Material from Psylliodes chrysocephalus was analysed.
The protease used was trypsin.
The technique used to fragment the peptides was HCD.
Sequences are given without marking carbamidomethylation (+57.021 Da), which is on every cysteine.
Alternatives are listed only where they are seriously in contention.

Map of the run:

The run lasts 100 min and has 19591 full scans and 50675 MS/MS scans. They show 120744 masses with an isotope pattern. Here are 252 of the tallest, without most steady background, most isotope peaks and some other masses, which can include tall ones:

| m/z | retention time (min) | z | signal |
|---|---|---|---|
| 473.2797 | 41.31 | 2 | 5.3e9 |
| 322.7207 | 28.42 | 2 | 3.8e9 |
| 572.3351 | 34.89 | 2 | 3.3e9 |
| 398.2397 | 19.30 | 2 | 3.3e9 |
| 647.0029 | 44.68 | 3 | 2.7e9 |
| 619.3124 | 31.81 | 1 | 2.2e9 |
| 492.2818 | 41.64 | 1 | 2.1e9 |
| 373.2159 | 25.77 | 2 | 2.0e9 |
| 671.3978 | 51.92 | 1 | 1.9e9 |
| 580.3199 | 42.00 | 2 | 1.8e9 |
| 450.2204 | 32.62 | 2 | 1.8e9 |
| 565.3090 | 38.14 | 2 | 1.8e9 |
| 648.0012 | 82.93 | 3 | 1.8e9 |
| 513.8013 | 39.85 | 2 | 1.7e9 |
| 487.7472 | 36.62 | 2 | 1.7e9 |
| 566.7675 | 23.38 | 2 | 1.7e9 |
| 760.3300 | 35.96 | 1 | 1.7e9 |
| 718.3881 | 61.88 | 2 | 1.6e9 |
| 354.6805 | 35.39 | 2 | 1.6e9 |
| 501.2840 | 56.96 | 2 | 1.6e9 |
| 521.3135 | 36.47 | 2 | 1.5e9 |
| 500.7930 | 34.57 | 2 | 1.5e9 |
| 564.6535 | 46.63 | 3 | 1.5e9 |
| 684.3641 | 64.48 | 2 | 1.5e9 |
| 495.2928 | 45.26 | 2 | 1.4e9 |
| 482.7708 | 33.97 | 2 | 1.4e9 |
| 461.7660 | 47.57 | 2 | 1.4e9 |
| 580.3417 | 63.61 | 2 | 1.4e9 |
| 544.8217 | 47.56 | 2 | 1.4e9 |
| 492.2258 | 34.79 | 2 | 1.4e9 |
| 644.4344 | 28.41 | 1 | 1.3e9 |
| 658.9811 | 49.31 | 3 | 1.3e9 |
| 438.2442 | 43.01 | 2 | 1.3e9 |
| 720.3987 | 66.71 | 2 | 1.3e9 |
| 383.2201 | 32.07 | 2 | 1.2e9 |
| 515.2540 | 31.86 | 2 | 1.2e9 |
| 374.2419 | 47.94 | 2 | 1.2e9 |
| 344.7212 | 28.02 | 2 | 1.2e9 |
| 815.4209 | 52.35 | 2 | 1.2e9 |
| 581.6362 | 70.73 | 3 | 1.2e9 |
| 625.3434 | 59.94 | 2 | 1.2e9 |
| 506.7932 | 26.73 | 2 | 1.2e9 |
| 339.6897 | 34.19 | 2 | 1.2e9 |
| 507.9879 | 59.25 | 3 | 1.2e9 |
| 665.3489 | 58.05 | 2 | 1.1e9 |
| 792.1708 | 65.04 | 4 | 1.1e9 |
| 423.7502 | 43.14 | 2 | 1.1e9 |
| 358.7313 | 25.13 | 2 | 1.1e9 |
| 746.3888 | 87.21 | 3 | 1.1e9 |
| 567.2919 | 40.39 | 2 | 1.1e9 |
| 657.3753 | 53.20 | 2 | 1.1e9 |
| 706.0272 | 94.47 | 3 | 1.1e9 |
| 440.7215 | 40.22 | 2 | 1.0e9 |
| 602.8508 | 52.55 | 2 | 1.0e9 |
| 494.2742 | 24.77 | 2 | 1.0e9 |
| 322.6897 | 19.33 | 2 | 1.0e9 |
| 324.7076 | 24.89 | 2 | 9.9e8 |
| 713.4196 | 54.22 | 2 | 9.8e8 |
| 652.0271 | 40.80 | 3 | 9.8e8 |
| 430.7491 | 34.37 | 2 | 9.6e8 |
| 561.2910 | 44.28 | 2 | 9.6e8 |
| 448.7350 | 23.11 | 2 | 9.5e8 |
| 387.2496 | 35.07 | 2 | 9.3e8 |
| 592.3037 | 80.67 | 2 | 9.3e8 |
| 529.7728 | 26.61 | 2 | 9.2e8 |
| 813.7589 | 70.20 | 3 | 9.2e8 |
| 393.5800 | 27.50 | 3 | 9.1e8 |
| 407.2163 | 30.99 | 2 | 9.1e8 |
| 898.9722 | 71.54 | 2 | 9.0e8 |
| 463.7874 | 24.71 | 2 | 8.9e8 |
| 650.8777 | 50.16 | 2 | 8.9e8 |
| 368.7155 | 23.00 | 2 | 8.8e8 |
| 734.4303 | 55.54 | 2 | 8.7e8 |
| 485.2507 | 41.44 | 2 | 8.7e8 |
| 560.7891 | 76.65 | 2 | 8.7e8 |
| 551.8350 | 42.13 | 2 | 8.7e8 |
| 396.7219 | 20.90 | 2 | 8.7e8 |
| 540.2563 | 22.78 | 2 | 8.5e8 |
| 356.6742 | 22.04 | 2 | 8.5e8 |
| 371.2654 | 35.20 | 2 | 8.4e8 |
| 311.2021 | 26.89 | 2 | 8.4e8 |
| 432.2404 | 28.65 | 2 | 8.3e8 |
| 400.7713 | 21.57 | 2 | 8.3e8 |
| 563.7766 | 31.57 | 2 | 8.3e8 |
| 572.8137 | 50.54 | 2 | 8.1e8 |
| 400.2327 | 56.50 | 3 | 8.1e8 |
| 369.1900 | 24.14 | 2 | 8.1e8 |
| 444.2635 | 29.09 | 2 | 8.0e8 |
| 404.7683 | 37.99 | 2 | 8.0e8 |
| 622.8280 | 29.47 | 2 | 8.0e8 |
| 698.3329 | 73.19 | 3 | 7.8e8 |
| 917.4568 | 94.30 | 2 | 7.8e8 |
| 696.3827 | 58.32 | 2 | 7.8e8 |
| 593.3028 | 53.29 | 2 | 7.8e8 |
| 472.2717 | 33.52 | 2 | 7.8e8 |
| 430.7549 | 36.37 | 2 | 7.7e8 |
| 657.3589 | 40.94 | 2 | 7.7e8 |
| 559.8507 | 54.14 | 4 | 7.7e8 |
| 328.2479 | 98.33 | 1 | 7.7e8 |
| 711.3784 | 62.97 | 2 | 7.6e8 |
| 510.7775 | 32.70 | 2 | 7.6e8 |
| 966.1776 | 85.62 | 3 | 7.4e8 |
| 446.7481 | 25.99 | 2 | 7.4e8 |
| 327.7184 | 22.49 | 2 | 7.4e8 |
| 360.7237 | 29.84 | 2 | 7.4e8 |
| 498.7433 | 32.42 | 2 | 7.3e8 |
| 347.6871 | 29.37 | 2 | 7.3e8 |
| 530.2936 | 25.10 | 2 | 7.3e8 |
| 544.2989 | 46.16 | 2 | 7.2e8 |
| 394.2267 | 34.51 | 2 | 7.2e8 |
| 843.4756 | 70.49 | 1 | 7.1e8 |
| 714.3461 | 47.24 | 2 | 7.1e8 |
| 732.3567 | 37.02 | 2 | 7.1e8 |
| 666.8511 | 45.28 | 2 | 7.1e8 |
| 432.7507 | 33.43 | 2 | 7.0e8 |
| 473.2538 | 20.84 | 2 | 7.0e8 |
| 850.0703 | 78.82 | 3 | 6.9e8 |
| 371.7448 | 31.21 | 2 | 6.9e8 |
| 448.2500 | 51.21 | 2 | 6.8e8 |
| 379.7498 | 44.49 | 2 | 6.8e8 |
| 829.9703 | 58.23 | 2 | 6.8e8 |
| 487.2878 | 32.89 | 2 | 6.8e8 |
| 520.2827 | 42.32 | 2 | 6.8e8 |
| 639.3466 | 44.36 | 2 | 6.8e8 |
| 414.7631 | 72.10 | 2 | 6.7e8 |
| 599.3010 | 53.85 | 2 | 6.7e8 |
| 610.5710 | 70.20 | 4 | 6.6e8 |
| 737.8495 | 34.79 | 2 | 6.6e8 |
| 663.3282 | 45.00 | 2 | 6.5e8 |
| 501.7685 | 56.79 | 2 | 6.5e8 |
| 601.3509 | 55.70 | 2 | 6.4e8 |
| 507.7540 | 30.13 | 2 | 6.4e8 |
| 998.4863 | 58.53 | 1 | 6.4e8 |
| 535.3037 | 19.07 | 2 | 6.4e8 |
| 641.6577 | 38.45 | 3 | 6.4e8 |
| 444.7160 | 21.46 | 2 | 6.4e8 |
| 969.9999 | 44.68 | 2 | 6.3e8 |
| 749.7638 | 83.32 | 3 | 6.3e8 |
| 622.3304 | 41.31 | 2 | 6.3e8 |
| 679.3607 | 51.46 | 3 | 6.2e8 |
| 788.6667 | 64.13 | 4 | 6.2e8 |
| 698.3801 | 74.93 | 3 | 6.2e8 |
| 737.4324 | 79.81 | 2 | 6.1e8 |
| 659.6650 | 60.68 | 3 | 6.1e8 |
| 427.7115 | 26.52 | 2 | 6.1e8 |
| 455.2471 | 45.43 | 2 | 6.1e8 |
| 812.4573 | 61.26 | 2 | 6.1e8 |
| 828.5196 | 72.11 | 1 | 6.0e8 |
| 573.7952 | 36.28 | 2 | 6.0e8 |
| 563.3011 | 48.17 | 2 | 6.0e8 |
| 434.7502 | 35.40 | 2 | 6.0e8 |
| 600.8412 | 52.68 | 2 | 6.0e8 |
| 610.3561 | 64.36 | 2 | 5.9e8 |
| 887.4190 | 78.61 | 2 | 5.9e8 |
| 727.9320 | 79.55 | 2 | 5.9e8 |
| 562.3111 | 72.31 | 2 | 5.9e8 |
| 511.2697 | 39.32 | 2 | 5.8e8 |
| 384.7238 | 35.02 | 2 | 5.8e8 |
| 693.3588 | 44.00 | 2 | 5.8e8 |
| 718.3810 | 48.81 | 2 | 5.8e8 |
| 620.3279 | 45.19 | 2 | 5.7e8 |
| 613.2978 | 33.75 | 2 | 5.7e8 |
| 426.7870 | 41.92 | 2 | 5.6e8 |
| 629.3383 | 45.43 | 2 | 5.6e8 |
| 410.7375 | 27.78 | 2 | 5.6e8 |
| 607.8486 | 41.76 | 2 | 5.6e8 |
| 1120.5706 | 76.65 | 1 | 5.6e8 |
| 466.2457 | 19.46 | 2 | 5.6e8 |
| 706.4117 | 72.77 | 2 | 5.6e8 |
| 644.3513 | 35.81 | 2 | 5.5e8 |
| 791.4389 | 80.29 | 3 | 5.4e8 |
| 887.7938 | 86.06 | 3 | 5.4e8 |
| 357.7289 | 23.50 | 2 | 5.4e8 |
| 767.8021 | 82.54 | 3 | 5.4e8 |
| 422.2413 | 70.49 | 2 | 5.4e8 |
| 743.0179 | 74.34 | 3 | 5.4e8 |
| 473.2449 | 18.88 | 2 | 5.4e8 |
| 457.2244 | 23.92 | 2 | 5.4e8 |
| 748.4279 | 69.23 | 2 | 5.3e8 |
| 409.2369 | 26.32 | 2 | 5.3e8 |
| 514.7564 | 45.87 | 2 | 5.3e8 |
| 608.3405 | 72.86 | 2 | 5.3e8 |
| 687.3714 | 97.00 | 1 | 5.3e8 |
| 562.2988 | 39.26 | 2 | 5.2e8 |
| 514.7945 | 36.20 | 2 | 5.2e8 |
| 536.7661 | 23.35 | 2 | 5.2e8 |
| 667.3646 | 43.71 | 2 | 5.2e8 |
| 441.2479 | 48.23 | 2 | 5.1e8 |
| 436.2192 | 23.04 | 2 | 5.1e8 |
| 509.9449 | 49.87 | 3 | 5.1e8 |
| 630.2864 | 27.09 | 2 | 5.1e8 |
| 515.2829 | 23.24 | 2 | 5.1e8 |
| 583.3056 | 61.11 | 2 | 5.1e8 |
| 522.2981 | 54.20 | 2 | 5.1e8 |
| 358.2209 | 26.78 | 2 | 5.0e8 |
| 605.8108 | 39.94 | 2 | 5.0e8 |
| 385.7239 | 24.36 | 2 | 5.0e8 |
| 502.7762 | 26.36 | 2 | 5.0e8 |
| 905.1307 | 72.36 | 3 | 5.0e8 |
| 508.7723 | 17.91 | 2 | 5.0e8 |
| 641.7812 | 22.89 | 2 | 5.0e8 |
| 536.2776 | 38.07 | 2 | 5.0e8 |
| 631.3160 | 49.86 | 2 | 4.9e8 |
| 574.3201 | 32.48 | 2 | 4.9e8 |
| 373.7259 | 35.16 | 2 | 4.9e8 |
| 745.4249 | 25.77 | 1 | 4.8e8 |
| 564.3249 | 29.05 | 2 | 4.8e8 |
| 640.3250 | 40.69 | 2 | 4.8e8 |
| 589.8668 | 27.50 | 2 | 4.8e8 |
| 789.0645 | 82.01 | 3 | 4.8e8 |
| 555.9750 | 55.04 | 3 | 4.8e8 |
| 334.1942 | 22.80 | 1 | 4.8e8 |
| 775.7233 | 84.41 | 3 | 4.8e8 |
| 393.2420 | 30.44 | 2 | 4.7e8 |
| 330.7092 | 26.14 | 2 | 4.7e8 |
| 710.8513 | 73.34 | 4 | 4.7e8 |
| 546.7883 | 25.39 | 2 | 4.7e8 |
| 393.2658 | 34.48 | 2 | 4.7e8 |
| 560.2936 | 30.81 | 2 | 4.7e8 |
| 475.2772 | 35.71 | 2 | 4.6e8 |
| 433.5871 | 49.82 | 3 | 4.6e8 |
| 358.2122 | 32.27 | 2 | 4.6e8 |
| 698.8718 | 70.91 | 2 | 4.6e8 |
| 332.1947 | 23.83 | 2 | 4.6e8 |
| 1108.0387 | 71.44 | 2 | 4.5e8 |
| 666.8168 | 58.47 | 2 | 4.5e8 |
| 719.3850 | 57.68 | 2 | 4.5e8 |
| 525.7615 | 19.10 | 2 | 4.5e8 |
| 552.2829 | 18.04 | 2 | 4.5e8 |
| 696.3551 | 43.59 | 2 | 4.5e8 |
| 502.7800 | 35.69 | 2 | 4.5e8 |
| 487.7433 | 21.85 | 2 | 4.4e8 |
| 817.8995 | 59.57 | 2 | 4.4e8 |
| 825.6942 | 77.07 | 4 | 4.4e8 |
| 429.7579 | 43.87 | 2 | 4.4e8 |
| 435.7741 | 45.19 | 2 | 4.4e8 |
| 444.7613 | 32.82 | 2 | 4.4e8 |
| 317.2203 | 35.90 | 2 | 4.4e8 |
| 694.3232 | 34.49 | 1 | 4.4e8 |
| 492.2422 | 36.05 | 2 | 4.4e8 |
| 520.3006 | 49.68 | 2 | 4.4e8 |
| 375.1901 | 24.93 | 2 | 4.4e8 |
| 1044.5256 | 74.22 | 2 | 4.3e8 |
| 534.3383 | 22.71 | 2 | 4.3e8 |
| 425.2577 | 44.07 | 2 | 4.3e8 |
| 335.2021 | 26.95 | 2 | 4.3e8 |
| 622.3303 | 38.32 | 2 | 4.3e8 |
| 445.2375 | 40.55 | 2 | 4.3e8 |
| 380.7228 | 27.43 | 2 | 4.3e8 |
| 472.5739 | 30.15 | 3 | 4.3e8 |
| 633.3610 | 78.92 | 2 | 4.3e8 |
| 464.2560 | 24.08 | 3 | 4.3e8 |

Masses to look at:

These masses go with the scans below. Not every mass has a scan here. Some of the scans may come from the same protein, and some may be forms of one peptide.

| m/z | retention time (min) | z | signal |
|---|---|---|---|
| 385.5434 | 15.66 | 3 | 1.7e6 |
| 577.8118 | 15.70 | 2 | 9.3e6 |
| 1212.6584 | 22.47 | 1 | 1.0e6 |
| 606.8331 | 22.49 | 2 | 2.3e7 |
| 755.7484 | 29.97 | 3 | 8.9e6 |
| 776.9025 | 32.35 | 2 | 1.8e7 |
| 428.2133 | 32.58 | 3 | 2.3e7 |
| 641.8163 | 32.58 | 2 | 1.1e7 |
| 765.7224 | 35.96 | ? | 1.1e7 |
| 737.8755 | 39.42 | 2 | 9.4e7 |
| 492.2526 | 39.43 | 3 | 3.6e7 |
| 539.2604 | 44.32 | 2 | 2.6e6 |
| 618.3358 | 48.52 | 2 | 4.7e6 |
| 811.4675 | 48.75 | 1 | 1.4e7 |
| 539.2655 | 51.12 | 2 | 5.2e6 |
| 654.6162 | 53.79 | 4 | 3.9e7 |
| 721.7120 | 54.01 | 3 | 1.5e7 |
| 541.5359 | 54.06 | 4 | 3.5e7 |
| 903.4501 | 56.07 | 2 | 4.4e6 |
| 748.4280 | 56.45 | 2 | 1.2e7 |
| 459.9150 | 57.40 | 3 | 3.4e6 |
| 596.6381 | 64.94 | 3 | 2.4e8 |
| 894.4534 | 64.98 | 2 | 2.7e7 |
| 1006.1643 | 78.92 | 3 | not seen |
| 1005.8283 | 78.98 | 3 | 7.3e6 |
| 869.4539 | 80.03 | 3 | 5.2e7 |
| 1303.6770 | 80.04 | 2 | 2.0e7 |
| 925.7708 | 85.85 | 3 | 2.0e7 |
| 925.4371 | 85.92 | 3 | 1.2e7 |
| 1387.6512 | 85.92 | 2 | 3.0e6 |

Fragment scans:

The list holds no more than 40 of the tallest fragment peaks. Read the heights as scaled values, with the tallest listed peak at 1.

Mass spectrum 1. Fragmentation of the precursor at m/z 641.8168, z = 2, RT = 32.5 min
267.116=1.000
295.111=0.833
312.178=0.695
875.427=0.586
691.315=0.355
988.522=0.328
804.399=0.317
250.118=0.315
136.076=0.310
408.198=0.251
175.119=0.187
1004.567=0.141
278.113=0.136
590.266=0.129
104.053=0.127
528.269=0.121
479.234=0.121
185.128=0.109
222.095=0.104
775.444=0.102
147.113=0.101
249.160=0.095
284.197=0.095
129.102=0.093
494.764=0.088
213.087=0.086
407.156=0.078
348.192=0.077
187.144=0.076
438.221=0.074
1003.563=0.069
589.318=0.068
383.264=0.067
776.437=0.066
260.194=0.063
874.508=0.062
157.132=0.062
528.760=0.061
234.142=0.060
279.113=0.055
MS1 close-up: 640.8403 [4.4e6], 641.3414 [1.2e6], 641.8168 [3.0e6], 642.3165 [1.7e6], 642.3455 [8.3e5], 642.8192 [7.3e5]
Assigned peaks:
104.053 → M immonium
136.076 → Y immonium
157.132 → IA-CO internal
175.119 → y1
185.128 → IA internal
267.116 → a2
295.111 → b2
312.178 → y2
348.192 → YIA internal
408.198 → b3
438.221 → y7++
479.234 → b4
494.764 → y8++
590.266 → y4
691.315 → y5
804.399 → y6
988.522 → y8
Leading candidate: MYIALTYDHR 0.99
From: Dihydrolipoyllysine-residue succinyltransferase component of 2-oxoglutarate dehydrogenase complex, mitochondrial (PSYICH_LOCUS15619, A0A9P0DBL7)

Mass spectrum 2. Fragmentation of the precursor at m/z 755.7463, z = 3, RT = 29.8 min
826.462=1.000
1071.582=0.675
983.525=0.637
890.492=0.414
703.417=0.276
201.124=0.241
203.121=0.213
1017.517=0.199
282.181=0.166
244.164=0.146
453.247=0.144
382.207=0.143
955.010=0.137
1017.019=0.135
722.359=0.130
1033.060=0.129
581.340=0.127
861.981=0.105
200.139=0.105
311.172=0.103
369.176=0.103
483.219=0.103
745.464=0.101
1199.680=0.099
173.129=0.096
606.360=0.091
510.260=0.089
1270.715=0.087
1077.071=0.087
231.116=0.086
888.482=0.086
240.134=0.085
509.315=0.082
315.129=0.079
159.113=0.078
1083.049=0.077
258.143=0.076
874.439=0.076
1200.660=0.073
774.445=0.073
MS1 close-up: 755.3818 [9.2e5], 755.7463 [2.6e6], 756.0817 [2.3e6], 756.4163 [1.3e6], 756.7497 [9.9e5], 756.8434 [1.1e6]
Assigned peaks:
173.129 → a2
200.139 → AK internal
201.124 → b2
240.134 → APA internal
244.164 → y2
282.181 → b3-H2O
311.172 → APAA internal
315.129 → GEGA internal
369.176 → PAEA internal
382.207 → PAAAA internal
453.247 → PAAAAA internal
509.315 → y5
606.360 → y6
703.417 → y7
774.445 → y8
826.462 → y18++
861.981 → y19++
890.492 → y20++
955.010 → y21++
983.525 → y22++
1033.060 → y23++
1071.582 → y11
1199.680 → y12
1270.715 → y13
Leading candidate: LSVGEGAPAAAAAKPAEAPPPPAPK 0.99
From: Dihydrolipoyllysine-residue succinyltransferase component of 2-oxoglutarate dehydrogenase complex, mitochondrial (PSYICH_LOCUS15619, A0A9P0DBL7)

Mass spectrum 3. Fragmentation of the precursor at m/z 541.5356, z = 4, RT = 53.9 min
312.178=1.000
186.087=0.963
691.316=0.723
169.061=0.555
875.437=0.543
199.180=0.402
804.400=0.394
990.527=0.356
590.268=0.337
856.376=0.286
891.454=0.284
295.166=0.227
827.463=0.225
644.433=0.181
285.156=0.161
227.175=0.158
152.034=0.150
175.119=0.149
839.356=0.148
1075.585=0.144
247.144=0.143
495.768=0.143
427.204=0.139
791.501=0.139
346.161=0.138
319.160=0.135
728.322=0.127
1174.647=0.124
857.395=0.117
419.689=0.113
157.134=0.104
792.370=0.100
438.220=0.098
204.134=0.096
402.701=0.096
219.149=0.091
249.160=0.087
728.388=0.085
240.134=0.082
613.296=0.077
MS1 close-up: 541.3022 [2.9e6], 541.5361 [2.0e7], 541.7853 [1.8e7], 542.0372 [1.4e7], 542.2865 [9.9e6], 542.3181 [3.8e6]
Compared with scan 1, this peptide measures about 880.49 Da heavier. Recurring here: that scan's y1, y2, y4, y5, y6 and y7++.
Assigned peaks:
169.061 → b2-NH3
175.119 → y1
186.087 → b2
285.156 → b3
312.178 → y2
346.161 → y5++
402.701 → y6++
427.204 → y3
438.220 → y7++
590.268 → y4
691.316 → y5
804.400 → y6
875.437 → y7
Leading candidate: GQVVIRPMMYIALTYDHR 0.99
From: Dihydrolipoyllysine-residue succinyltransferase component of 2-oxoglutarate dehydrogenase complex, mitochondrial (PSYICH_LOCUS15619, A0A9P0DBL7)

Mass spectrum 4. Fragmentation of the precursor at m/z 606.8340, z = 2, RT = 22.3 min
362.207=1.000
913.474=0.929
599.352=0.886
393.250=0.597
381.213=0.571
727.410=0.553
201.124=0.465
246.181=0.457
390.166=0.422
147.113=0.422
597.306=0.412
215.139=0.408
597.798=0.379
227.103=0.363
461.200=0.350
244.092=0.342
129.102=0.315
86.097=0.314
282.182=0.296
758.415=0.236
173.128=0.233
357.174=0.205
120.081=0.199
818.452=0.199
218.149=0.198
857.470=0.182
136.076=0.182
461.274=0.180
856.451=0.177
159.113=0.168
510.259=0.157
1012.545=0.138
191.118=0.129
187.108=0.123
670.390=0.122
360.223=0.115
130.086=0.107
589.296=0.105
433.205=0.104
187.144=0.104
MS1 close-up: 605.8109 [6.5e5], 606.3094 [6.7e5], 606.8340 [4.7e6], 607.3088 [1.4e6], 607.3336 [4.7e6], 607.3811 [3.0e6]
Relative to scan 2, the neutral mass is about 1052.56 Da lighter. The peaks in common include that scan's b2. Shifted by that mass: scan 2's y12 to 147.113 (y1 here), y13 to 218.149 (y2 here).
Assigned peaks:
86.097 → L/I immonium
129.102 → y1-H2O
130.086 → y1-NH3
147.113 → y1
173.128 → a2
201.124 → b2
218.149 → y2
244.092 → GEG internal
282.182 → b3-H2O
360.223 → y4
599.352 → y7
670.390 → y8
727.410 → y9
856.451 → y10
913.474 → y11
1012.545 → y12
Leading candidate: LSVGEGAPAAAAAK 0.99
From: Dihydrolipoyllysine-residue succinyltransferase component of 2-oxoglutarate dehydrogenase complex, mitochondrial (PSYICH_LOCUS15619, A0A9P0DBL7)

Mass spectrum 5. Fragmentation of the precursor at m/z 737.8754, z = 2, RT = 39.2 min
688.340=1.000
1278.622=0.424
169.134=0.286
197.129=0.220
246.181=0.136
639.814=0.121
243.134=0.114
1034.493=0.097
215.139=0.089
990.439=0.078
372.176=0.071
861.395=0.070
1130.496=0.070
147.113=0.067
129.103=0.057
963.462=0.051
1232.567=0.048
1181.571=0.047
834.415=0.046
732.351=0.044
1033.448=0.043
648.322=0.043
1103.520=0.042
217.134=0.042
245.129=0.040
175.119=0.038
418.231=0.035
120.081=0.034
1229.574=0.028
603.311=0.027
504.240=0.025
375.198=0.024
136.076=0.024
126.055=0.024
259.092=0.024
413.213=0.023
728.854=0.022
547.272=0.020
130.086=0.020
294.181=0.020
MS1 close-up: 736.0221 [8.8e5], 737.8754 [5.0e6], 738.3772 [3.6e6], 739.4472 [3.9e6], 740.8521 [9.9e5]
Assigned peaks:
120.081 → F immonium
129.103 → y1-H2O
130.086 → y1-NH3
147.113 → y1
169.134 → a2
197.129 → b2
217.134 → PF-CO internal
245.129 → PF internal
246.181 → y2
294.181 → b3
418.231 → y4
547.272 → y5
639.814 → y12++
648.322 → y6
688.340 → y13++
834.415 → y8
963.462 → y9
1034.493 → y10
1181.571 → y11
1229.574 → b12
1278.622 → y12
Leading candidate: VPPFAESVTEGDVK 0.99
From: Dihydrolipoyllysine-residue succinyltransferase component of 2-oxoglutarate dehydrogenase complex, mitochondrial (PSYICH_LOCUS15619, A0A9P0DBL7)
Apparently also in the isolation window: IEELEEEVEAER, charge 2, m/z 737.85; its peaks: y1 175.119, b2 243.134, b3 372.176, y3 375.198, y4 504.240, y5 603.311, y6 732.351, y7 861.395, y8 990.439, y9 1103.520, y10 1232.567

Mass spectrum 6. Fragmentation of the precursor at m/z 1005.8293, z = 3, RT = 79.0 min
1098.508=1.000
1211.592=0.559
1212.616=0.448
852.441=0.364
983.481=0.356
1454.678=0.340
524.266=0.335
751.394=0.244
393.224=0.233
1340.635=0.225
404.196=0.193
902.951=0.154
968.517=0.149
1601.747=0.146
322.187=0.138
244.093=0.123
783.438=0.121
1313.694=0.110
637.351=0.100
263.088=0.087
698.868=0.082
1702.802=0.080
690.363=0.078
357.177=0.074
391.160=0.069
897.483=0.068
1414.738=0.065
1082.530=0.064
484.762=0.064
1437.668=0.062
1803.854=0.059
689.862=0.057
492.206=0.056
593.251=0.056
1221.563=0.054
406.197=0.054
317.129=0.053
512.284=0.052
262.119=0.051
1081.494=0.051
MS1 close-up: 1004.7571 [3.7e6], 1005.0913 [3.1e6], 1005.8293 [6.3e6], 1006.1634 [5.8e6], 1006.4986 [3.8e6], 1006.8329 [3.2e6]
Assigned peaks:
244.093 → NE internal
262.119 → FN internal
317.129 → NAM internal
322.187 → y2
357.177 → NEI internal
391.160 → FNE internal
393.224 → y3
484.762 → b9++
492.206 → TFNE internal
524.266 → y4
637.351 → y5
698.868 → b13-H2O++
751.394 → y6
783.438 → b7
852.441 → y7
897.483 → b8
902.951 → b16++
968.517 → b9
983.481 → y8
1082.530 → b19++
1098.508 → y9
1211.592 → y10
1313.694 → b12
1340.635 → y11
1414.738 → b13
1454.678 → y12
1601.747 → y13
1702.802 → y14
1803.854 → y15
Leading candidate: LKEAQNVNAMLTTFNEIDMTNIMAFR 0.99
From: Dihydrolipoyllysine-residue succinyltransferase component of 2-oxoglutarate dehydrogenase complex, mitochondrial (PSYICH_LOCUS15619, A0A9P0DBL7)

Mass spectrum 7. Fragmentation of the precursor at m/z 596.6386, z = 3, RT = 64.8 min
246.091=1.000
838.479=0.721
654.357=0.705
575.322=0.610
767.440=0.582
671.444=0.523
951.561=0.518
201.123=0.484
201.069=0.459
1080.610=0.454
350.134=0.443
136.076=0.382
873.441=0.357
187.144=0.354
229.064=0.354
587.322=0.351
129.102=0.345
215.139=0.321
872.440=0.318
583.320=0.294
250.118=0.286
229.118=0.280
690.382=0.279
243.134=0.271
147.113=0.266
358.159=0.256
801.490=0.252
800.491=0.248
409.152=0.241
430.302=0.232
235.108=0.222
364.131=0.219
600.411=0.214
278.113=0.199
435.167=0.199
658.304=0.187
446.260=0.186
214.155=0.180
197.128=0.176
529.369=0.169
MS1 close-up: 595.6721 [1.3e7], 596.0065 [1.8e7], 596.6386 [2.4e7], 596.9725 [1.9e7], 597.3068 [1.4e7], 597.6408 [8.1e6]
Assigned peaks:
129.102 → y1-H2O
136.076 → Y immonium
147.113 → y1
201.123 → DI-CO internal
229.064 → b2-NH3
229.118 → DI internal
235.108 → YA internal
243.134 → IE internal
246.091 → b2
250.118 → NY-CO internal
278.113 → NY internal
350.134 → YAD internal
358.159 → DIE internal
409.152 → b3
446.260 → y4
583.320 → y5
654.357 → y6
690.382 → y13++
767.440 → y7
838.479 → y8
951.561 → y9
1080.610 → y10
Leading candidate: MNYADIELAIAHVAEK 0.99
From: Dihydrolipoyllysine-residue succinyltransferase component of 2-oxoglutarate dehydrogenase complex, mitochondrial (PSYICH_LOCUS15619, A0A9P0DBL7)
Apparently also in the isolation window: TLKDGELDLEAAVALVK, charge 3, m/z 595.67; its peaks: b2 215.139, y4 430.302, y5 529.369, y6 600.411, y7 671.444, y8 800.491, b8 872.440

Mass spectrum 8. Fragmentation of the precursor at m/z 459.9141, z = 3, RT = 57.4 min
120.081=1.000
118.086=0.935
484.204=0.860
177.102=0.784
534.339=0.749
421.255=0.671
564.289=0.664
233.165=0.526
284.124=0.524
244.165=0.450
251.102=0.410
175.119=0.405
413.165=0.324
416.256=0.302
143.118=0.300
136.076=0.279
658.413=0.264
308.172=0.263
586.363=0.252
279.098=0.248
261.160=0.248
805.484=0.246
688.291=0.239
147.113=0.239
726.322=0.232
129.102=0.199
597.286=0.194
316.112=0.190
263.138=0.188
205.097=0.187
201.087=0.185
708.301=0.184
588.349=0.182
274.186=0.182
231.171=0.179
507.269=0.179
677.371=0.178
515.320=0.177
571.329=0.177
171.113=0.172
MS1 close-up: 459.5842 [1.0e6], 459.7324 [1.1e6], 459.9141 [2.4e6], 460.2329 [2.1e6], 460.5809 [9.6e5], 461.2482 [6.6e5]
Assigned peaks:
129.102 → y1-H2O
136.076 → Y immonium
147.113 → y1
244.165 → y2
251.102 → a2
279.098 → b2
416.256 → y4
515.320 → y5
586.363 → y6
Leading candidate: DYVDISVAVATPK 0.99
From: Dihydrolipoyllysine-residue succinyltransferase component of 2-oxoglutarate dehydrogenase complex, mitochondrial (PSYICH_LOCUS15619, A0A9P0DBL7)

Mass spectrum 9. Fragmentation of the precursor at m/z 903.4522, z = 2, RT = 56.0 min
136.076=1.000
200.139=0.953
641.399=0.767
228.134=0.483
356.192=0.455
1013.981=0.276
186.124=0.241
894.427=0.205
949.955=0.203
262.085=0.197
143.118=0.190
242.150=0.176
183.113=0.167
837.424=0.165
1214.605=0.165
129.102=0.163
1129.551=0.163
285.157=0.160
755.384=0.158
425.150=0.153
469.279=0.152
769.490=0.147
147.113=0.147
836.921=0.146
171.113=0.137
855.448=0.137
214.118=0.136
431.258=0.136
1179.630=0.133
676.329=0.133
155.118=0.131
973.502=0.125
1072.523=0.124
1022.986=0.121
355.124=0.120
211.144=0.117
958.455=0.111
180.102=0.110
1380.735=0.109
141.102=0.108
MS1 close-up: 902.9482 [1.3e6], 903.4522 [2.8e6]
Assigned peaks: nothing assigned
Leading candidate: no peptide assigned

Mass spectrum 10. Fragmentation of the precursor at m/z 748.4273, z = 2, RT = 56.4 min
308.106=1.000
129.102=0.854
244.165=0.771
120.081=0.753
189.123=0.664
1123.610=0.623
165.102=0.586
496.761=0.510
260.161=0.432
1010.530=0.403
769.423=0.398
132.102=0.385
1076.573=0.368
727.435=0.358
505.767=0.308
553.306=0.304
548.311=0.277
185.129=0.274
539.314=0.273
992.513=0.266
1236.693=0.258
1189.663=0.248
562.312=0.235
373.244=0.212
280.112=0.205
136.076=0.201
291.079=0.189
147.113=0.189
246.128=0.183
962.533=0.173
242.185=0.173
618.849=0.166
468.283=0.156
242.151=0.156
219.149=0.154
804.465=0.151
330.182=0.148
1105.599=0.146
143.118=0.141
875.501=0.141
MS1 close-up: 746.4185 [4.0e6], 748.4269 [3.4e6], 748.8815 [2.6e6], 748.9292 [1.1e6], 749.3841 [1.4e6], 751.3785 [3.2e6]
Assigned peaks:
132.102 → y1
185.129 → LA internal
189.123 → y2
242.151 → y3-H2O
242.185 → b2
260.161 → y3
373.244 → y4
468.283 → PGSIL internal
496.761 → b10-H2O++
505.767 → b10++
553.306 → b11-H2O++
562.312 → b11++
618.849 → b12++
727.435 → y8
769.423 → b7
992.513 → b10-H2O
1010.530 → b10
1105.599 → b11-H2O
1123.610 → b11
1236.693 → b12
Leading candidate: IKQGVENPGSILAGL 0.99
From: Dihydrolipoyllysine-residue succinyltransferase component of 2-oxoglutarate dehydrogenase complex, mitochondrial (PSYICH_LOCUS15619, A0A9P0DBL7)
Apparently also in the isolation window: FCINSASVNFIPK, charge 2, m/z 748.88; its peaks: y1 147.113, y2 244.165, b2 308.106, y7 804.465, y8 875.501, y9 962.533, y10 1076.573, y11 1189.663

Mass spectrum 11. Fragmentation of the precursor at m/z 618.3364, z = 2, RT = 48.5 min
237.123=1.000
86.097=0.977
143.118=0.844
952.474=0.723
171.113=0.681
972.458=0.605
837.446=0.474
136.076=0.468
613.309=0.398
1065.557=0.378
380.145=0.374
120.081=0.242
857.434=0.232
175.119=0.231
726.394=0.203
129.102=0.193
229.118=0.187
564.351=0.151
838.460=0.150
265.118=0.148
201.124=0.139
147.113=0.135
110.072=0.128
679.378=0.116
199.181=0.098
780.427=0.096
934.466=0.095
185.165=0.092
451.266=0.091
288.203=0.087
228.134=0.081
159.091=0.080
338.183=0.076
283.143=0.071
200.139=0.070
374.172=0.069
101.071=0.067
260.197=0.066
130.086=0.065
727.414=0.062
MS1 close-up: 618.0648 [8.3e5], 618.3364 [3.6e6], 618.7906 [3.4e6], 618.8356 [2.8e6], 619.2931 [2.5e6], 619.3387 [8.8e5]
Assigned peaks:
86.097 → L/I immonium
136.076 → Y immonium
143.118 → a2
171.113 → b2
175.119 → y1
201.124 → ID-CO internal
229.118 → ID internal
338.183 → y2
451.266 → y3
564.351 → y4
679.378 → y5
780.427 → y6
837.446 → y7
934.466 → y8-H2O
952.474 → y8
1065.557 → y9
Leading candidate: AVIDGTDILYR 0.99
From: Dihydrolipoyllysine-residue succinyltransferase component of 2-oxoglutarate dehydrogenase complex, mitochondrial (PSYICH_LOCUS15619, A0A9P0DBL7)

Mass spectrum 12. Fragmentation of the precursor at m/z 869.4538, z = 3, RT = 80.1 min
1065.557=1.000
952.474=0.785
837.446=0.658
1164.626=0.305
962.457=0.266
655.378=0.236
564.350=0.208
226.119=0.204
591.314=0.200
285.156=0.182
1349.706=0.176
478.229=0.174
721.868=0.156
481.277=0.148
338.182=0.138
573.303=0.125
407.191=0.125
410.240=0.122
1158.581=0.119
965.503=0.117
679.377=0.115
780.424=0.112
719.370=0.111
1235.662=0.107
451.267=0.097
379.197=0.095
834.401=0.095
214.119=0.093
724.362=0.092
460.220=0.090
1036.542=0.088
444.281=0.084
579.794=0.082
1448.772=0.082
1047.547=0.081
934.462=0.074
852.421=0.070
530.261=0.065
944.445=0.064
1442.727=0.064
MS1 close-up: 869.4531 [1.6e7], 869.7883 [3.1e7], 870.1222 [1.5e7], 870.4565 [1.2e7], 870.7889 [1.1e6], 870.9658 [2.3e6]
Against scan 11, this peptide measures about 1370.68 Da heavier. Recurring here: that scan's y2, y3, y4, y5, y6, y7, y8 and y9.
Assigned peaks:
214.119 → VN internal
226.119 → b3-H2O
285.156 → VNA internal
338.182 → y2
379.197 → a4
407.191 → b4
410.240 → PVVN internal
451.267 → y3
460.220 → b5-H2O
478.229 → b5
481.277 → PVVNA internal
564.350 → y4
573.303 → b6-H2O
591.314 → b6
679.377 → y5
719.370 → b7
780.424 → y6
834.401 → b8
837.446 → y7
934.462 → y8-H2O
944.445 → b9-H2O
952.474 → y8
962.457 → b9
1047.547 → y9-H2O
1065.557 → y9
1158.581 → b11
1164.626 → y10
1235.662 → y11
1349.706 → y12
1442.727 → b14
1448.772 → y13
Leading candidate: ATAYALQDQPVVNAVIDGTDILYR 0.99
From: Dihydrolipoyllysine-residue succinyltransferase component of 2-oxoglutarate dehydrogenase complex, mitochondrial (PSYICH_LOCUS15619, A0A9P0DBL7)

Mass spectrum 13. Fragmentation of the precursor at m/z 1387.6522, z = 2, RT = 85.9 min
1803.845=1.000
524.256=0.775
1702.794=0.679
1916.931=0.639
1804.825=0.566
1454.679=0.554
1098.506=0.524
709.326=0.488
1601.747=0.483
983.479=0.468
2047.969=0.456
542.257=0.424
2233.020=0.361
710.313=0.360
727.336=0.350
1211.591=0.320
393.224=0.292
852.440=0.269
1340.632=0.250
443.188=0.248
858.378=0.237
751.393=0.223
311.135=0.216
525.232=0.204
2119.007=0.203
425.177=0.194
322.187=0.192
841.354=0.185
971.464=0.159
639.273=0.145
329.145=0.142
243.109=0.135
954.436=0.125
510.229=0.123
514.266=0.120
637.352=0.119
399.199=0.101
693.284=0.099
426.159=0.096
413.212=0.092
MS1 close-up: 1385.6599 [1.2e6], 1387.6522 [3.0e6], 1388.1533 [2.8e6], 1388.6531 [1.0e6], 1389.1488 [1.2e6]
Relative to scan 6, the neutral mass is about 241.18 Da lighter. Recurring here: that scan's y8, y9, y10, y11, y12, y13, y14 and y15. Shifted by that mass: that scan's b7 to 542.257 (b5 here), b9 to 727.336 (b7 here).
Assigned peaks:
243.109 → QN internal
311.135 → b3-H2O
322.187 → y2
329.145 → b3
393.224 → y3
399.199 → NVNA internal
413.212 → AQNV internal
425.177 → b4-H2O
426.159 → b4-NH3
443.188 → b4
514.266 → a5
525.232 → b5-NH3
542.257 → b5
637.352 → y5
639.273 → b6-NH3
709.326 → b7-H2O
710.313 → b7-NH3
727.336 → b7
751.393 → y6
841.354 → b8-NH3
852.440 → y7
858.378 → b8
954.436 → b9-NH3
971.464 → b9
983.479 → y8
1098.506 → y9
1211.591 → y10
1340.632 → y11
1454.679 → y12
1601.747 → y13
1702.794 → y14
1803.845 → y15
1916.931 → y16
2047.969 → y17
2119.007 → y18
Leading candidate: EAQNVNAMLTTFNEIDMTNIMAFR 0.99
From: Dihydrolipoyllysine-residue succinyltransferase component of 2-oxoglutarate dehydrogenase complex, mitochondrial (PSYICH_LOCUS15619, A0A9P0DBL7)

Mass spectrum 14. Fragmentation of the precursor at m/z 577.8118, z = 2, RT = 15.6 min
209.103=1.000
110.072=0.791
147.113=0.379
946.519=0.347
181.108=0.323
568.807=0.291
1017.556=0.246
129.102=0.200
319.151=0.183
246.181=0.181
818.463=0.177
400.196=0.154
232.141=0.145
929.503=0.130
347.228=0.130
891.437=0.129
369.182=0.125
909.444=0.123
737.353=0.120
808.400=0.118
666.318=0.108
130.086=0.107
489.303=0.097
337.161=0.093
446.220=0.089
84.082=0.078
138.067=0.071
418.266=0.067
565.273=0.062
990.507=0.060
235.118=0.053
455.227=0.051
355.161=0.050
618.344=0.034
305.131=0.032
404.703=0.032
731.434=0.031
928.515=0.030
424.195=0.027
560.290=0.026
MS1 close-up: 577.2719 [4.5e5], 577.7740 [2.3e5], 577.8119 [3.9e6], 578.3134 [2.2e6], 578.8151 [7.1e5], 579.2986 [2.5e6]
Assigned peaks:
84.082 → K-NH3 immonium
110.072 → H immonium
129.102 → y1-H2O
130.086 → y1-NH3
147.113 → y1
181.108 → a2
209.103 → b2
246.181 → y2
319.151 → b3-H2O
337.161 → b3
347.228 → y3
369.182 → b7++
404.703 → b8++
418.266 → y4
424.195 → b4
446.220 → b9-H2O++
455.227 → b9++
489.303 → y5
568.807 → prec-H2O++
618.344 → y6
666.318 → b6
731.434 → y7
737.353 → b7
808.400 → b8
818.463 → y8
891.437 → b9-H2O
909.444 → b9
928.515 → y9-H2O
929.503 → y9-NH3
946.519 → y9
990.507 → b10-H2O
1017.556 → y10
Leading candidate: HAQSLEAATVK 0.99
From: Dihydrolipoyllysine-residue succinyltransferase component of 2-oxoglutarate dehydrogenase complex, mitochondrial (PSYICH_LOCUS15619, A0A9P0DBL7)

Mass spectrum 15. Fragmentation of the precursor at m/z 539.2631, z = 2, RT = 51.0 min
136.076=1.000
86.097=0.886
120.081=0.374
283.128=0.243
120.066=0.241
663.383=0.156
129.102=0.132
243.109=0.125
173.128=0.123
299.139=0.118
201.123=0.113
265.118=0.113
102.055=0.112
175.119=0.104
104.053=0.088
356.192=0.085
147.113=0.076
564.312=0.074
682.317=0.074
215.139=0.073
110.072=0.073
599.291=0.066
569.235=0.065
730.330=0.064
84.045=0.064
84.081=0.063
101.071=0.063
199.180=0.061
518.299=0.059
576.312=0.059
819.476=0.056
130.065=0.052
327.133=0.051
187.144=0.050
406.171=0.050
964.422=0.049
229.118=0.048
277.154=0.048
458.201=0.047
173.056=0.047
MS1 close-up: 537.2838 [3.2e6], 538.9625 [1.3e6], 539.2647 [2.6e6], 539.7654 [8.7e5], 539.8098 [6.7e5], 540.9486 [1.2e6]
Assigned peaks:
84.081 → K-NH3 immonium
86.097 → L/I immonium
104.053 → M immonium
120.081 → F immonium
129.102 → y1-H2O
147.113 → y1
173.128 → a2
201.123 → b2
599.291 → y5
730.330 → y6
964.422 → y8
Leading candidate: LSFMSAFM(+15.99)K 0.80; alternatively LSFM(+15.99)SAFMK 0.05
The fragments leave the site open.
From: Dihydrolipoyllysine-residue succinyltransferase component of 2-oxoglutarate dehydrogenase complex, mitochondrial (PSYICH_LOCUS15619, A0A9P0DBL7)

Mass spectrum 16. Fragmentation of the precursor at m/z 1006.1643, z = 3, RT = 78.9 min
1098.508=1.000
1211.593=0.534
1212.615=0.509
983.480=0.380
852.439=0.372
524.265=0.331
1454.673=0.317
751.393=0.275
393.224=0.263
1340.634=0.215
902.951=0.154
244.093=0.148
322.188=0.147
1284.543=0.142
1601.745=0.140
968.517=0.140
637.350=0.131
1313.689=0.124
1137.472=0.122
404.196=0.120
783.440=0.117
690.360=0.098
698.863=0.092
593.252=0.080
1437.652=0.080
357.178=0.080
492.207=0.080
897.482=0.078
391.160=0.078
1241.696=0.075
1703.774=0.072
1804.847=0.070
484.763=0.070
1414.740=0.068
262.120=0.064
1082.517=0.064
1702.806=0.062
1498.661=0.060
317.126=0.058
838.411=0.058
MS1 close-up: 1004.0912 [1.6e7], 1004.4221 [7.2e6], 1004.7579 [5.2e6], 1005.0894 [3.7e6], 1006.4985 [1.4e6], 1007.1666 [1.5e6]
Assigned peaks:
244.093 → NE internal
262.120 → FN internal
317.126 → NAM internal
322.188 → y2
357.178 → NEI internal
391.160 → FNE internal
393.224 → y3
484.763 → b9++
492.207 → TFNE internal
524.265 → y4
637.350 → y5
698.863 → b13-H2O++
751.393 → y6
783.440 → b7
852.439 → y7
897.482 → b8
902.951 → b16++
968.517 → b9
983.480 → y8
1082.517 → b19++
1098.508 → y9
1211.593 → y10
1313.689 → b12
1340.634 → y11
1414.740 → b13
1437.652 → y12-NH3
1454.673 → y12
1601.745 → y13
1702.806 → y14
Leading candidate: LKEAQNVNAMLTTFNEIDMTNIMAFR via the M+1 peak 0.99
From: Dihydrolipoyllysine-residue succinyltransferase component of 2-oxoglutarate dehydrogenase complex, mitochondrial (PSYICH_LOCUS15619, A0A9P0DBL7)

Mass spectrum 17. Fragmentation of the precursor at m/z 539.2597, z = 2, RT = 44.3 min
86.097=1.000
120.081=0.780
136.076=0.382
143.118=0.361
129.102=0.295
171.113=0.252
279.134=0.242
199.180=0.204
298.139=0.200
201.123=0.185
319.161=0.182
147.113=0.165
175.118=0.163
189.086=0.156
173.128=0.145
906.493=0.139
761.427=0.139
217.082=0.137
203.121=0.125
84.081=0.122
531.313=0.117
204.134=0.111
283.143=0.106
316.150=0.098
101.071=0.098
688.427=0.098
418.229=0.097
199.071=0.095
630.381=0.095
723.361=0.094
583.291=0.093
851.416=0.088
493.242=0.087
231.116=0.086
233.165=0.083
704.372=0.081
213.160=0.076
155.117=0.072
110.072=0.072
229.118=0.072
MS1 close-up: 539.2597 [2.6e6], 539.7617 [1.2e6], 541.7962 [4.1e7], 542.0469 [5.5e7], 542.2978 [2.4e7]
Assigned peaks:
84.081 → K-NH3 immonium
86.097 → L/I immonium
120.081 → F immonium
129.102 → y1-H2O
147.113 → y1
173.128 → a2
201.123 → b2
283.143 → y5-H2O++
583.291 → y5
Leading candidate: LSFM(+15.99)SAFMK 0.90
From: Dihydrolipoyllysine-residue succinyltransferase component of 2-oxoglutarate dehydrogenase complex, mitochondrial (PSYICH_LOCUS15619, A0A9P0DBL7)

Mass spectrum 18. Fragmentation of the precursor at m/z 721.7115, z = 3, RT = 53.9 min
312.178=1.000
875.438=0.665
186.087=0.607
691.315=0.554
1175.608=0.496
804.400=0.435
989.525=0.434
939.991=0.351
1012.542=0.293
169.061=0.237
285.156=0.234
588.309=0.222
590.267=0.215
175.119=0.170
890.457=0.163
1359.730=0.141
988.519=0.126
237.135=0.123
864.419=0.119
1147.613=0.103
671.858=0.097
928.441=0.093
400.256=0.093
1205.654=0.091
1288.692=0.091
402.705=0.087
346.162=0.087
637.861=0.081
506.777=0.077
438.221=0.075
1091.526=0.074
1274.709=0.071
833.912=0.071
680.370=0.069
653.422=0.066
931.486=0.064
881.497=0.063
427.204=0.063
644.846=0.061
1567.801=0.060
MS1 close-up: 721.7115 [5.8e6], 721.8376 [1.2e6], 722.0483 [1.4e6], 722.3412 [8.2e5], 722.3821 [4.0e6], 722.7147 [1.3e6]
The same neutral mass as scan 3, in a different charge state and at about the same time. The peaks in common include scan 3's y3, y4, y5, y5++, y6, y6++, y7 and y7++.
Assigned peaks:
169.061 → b2-NH3
175.119 → y1
186.087 → b2
285.156 → b3
312.178 → y2
346.162 → y5++
402.705 → y6++
427.204 → y3
438.221 → y7++
506.777 → b9++
588.309 → b10++
590.267 → y4
644.846 → b11++
671.858 → b12-NH3++
680.370 → b12++
691.315 → y5
804.400 → y6
833.912 → y13++
875.438 → y7
881.497 → b8
890.457 → y14++
931.486 → y15-NH3++
939.991 → y15++
988.519 → y8
989.525 → y16++
1012.542 → b9
1147.613 → a10
1175.608 → b10
1288.692 → b11
1359.730 → b12
Leading candidate: GQVVIRPMMYIALTYDHR 0.99
From: Dihydrolipoyllysine-residue succinyltransferase component of 2-oxoglutarate dehydrogenase complex, mitochondrial (PSYICH_LOCUS15619, A0A9P0DBL7)

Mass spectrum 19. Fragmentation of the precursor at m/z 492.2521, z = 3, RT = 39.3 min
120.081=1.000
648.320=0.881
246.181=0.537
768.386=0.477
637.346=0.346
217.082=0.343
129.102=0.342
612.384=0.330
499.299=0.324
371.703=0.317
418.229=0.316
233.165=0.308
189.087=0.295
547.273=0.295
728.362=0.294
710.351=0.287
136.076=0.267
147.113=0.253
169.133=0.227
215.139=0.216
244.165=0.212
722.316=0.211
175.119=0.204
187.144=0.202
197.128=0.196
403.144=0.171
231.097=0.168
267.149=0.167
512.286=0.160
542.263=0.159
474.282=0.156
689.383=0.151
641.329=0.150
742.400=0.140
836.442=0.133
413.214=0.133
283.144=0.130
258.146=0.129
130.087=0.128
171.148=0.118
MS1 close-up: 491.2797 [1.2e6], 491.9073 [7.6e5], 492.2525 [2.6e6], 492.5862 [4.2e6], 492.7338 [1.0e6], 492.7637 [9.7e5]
The same neutral mass as scan 5, in a different charge state and at about the same time. Shared peaks include that scan's b2, y1, y2, y4, y5 and y6.
Assigned peaks:
120.081 → F immonium
129.102 → y1-H2O
130.087 → y1-NH3
147.113 → y1
169.133 → a2
189.087 → ES-CO internal
197.128 → b2
217.082 → ES internal
231.097 → TE internal
246.181 → y2
403.144 → TEGD internal
418.229 → y4
512.286 → b5
542.263 → PPFAE internal
547.273 → y5
641.329 → b6
648.320 → y6
710.351 → b7-H2O
728.362 → b7
Leading candidate: VPPFAESVTEGDVK 0.98
From: Dihydrolipoyllysine-residue succinyltransferase component of 2-oxoglutarate dehydrogenase complex, mitochondrial (PSYICH_LOCUS15619, A0A9P0DBL7)

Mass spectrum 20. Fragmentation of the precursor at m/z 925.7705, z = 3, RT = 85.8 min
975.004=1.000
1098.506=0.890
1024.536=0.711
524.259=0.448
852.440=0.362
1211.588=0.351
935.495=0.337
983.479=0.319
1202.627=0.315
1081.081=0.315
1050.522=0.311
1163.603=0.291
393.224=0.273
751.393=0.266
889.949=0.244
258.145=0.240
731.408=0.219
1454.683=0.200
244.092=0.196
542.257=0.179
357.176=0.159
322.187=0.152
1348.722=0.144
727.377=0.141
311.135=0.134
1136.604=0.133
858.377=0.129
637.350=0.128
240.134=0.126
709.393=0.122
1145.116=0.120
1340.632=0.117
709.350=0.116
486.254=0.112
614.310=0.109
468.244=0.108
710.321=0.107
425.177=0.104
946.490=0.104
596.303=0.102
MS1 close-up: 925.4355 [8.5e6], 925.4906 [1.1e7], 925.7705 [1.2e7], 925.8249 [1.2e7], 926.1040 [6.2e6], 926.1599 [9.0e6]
Assigned peaks:
244.092 → NE internal
311.135 → b3-H2O
322.187 → y2
357.176 → NEI internal
393.224 → y3
425.177 → b4-H2O
524.259 → y4
542.257 → b5
637.350 → y5
751.393 → y6
852.440 → y7
858.377 → b8
983.479 → y8
1098.506 → y9
1211.588 → y10
1340.632 → y11
1454.683 → y12
Leading candidate: EAQNVNAMLTTFNEIDMTNIMAFR via the M+1 peak 0.99
From: Dihydrolipoyllysine-residue succinyltransferase component of 2-oxoglutarate dehydrogenase complex, mitochondrial (PSYICH_LOCUS15619, A0A9P0DBL7)

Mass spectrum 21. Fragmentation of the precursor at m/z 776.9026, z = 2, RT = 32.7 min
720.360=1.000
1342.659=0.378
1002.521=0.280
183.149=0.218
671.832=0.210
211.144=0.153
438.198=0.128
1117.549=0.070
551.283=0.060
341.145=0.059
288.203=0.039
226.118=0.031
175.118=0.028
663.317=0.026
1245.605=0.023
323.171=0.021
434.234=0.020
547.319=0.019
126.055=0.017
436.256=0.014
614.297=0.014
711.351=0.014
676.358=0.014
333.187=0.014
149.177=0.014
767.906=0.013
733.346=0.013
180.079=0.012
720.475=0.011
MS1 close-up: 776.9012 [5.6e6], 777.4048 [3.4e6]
Assigned peaks:
175.118 → y1
183.149 → a2
211.144 → b2
226.118 → PQ internal
323.171 → PPQ internal
333.187 → y3
341.145 → PQD internal
434.234 → y4
436.256 → b4
438.198 → PPQD internal
547.319 → y5
551.283 → b5
614.297 → y11-H2O++
663.317 → y12-NH3++
671.832 → y12++
676.358 → y6
711.351 → y13-H2O++
720.360 → y13++
1002.521 → y9
1117.549 → y10
1245.605 → y11
1342.659 → y12
Leading candidate: LPPQDPTQEITGTR 0.99
From: Dihydrolipoyllysine-residue succinyltransferase component of 2-oxoglutarate dehydrogenase complex, mitochondrial (PSYICH_LOCUS15619, A0A9P0DBL7)

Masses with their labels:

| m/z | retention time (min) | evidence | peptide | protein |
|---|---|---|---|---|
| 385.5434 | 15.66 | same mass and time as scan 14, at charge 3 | HAQSLEAATVK | Dihydrolipoyllysine-residue succinyltransferase component of 2-oxoglutarate dehydrogenase complex, mitochondrial (A0A9P0DBL7) |
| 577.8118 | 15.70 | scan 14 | HAQSLEAATVK | Dihydrolipoyllysine-residue succinyltransferase component of 2-oxoglutarate dehydrogenase complex, mitochondrial (A0A9P0DBL7) |
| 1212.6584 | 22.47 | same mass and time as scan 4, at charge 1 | LSVGEGAPAAAAAK | Dihydrolipoyllysine-residue succinyltransferase component of 2-oxoglutarate dehydrogenase complex, mitochondrial (A0A9P0DBL7) |
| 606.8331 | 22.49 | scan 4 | LSVGEGAPAAAAAK | Dihydrolipoyllysine-residue succinyltransferase component of 2-oxoglutarate dehydrogenase complex, mitochondrial (A0A9P0DBL7) |
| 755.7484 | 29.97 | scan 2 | LSVGEGAPAAAAAKPAEAPPPPAPK | Dihydrolipoyllysine-residue succinyltransferase component of 2-oxoglutarate dehydrogenase complex, mitochondrial (A0A9P0DBL7) |
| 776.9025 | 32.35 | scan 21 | LPPQDPTQEITGTR | Dihydrolipoyllysine-residue succinyltransferase component of 2-oxoglutarate dehydrogenase complex, mitochondrial (A0A9P0DBL7) |
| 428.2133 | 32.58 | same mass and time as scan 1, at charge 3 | MYIALTYDHR | Dihydrolipoyllysine-residue succinyltransferase component of 2-oxoglutarate dehydrogenase complex, mitochondrial (A0A9P0DBL7) |
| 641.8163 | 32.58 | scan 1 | MYIALTYDHR | Dihydrolipoyllysine-residue succinyltransferase component of 2-oxoglutarate dehydrogenase complex, mitochondrial (A0A9P0DBL7) |
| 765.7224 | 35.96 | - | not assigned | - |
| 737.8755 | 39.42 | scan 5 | VPPFAESVTEGDVK | Dihydrolipoyllysine-residue succinyltransferase component of 2-oxoglutarate dehydrogenase complex, mitochondrial (A0A9P0DBL7) |
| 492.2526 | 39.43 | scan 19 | VPPFAESVTEGDVK | Dihydrolipoyllysine-residue succinyltransferase component of 2-oxoglutarate dehydrogenase complex, mitochondrial (A0A9P0DBL7) |
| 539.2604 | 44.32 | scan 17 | LSFM(+15.99)SAFMK | Dihydrolipoyllysine-residue succinyltransferase component of 2-oxoglutarate dehydrogenase complex, mitochondrial (A0A9P0DBL7) |
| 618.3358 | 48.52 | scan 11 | AVIDGTDILYR | Dihydrolipoyllysine-residue succinyltransferase component of 2-oxoglutarate dehydrogenase complex, mitochondrial (A0A9P0DBL7) |
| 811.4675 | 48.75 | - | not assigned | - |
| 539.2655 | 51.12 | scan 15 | LSFMSAFM(+15.99)K (site uncertain) | Dihydrolipoyllysine-residue succinyltransferase component of 2-oxoglutarate dehydrogenase complex, mitochondrial (A0A9P0DBL7) |
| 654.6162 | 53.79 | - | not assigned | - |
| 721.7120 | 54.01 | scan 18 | GQVVIRPMMYIALTYDHR | Dihydrolipoyllysine-residue succinyltransferase component of 2-oxoglutarate dehydrogenase complex, mitochondrial (A0A9P0DBL7) |
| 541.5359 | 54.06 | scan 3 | GQVVIRPMMYIALTYDHR | Dihydrolipoyllysine-residue succinyltransferase component of 2-oxoglutarate dehydrogenase complex, mitochondrial (A0A9P0DBL7) |
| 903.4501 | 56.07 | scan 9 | not assigned | - |
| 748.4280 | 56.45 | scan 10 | IKQGVENPGSILAGL | Dihydrolipoyllysine-residue succinyltransferase component of 2-oxoglutarate dehydrogenase complex, mitochondrial (A0A9P0DBL7) |
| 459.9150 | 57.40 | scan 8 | DYVDISVAVATPK | Dihydrolipoyllysine-residue succinyltransferase component of 2-oxoglutarate dehydrogenase complex, mitochondrial (A0A9P0DBL7) |
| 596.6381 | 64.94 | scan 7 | MNYADIELAIAHVAEK | Dihydrolipoyllysine-residue succinyltransferase component of 2-oxoglutarate dehydrogenase complex, mitochondrial (A0A9P0DBL7) |
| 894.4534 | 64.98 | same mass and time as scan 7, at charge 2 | MNYADIELAIAHVAEK | Dihydrolipoyllysine-residue succinyltransferase component of 2-oxoglutarate dehydrogenase complex, mitochondrial (A0A9P0DBL7) |
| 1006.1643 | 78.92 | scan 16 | LKEAQNVNAMLTTFNEIDMTNIMAFR via the M+1 peak | Dihydrolipoyllysine-residue succinyltransferase component of 2-oxoglutarate dehydrogenase complex, mitochondrial (A0A9P0DBL7) |
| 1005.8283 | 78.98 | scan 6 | LKEAQNVNAMLTTFNEIDMTNIMAFR | Dihydrolipoyllysine-residue succinyltransferase component of 2-oxoglutarate dehydrogenase complex, mitochondrial (A0A9P0DBL7) |
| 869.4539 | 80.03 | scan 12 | ATAYALQDQPVVNAVIDGTDILYR | Dihydrolipoyllysine-residue succinyltransferase component of 2-oxoglutarate dehydrogenase complex, mitochondrial (A0A9P0DBL7) |
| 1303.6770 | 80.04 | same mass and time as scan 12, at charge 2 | ATAYALQDQPVVNAVIDGTDILYR | Dihydrolipoyllysine-residue succinyltransferase component of 2-oxoglutarate dehydrogenase complex, mitochondrial (A0A9P0DBL7) |
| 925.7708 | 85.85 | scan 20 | EAQNVNAMLTTFNEIDMTNIMAFR via the M+1 peak | Dihydrolipoyllysine-residue succinyltransferase component of 2-oxoglutarate dehydrogenase complex, mitochondrial (A0A9P0DBL7) |
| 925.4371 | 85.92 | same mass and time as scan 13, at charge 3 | EAQNVNAMLTTFNEIDMTNIMAFR | Dihydrolipoyllysine-residue succinyltransferase component of 2-oxoglutarate dehydrogenase complex, mitochondrial (A0A9P0DBL7) |
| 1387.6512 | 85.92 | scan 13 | EAQNVNAMLTTFNEIDMTNIMAFR | Dihydrolipoyllysine-residue succinyltransferase component of 2-oxoglutarate dehydrogenase complex, mitochondrial (A0A9P0DBL7) |

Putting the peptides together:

- Scans 1, 2, 3, 4, 5, 6, 7, 8, 10, 11, 12, 13, 14, 15, 16, 17, 18, 19, 20 and 21: 15 peptides of Dihydrolipoyllysine-residue succinyltransferase component of 2-oxoglutarate dehydrogenase complex, mitochondrial (PSYICH_LOCUS15619, A0A9P0DBL7). These scans cover residues 85-98, 153-177, 224-248, 266-291, 306-351, 364-379, 434-451 and 465-479 of its 479 residues.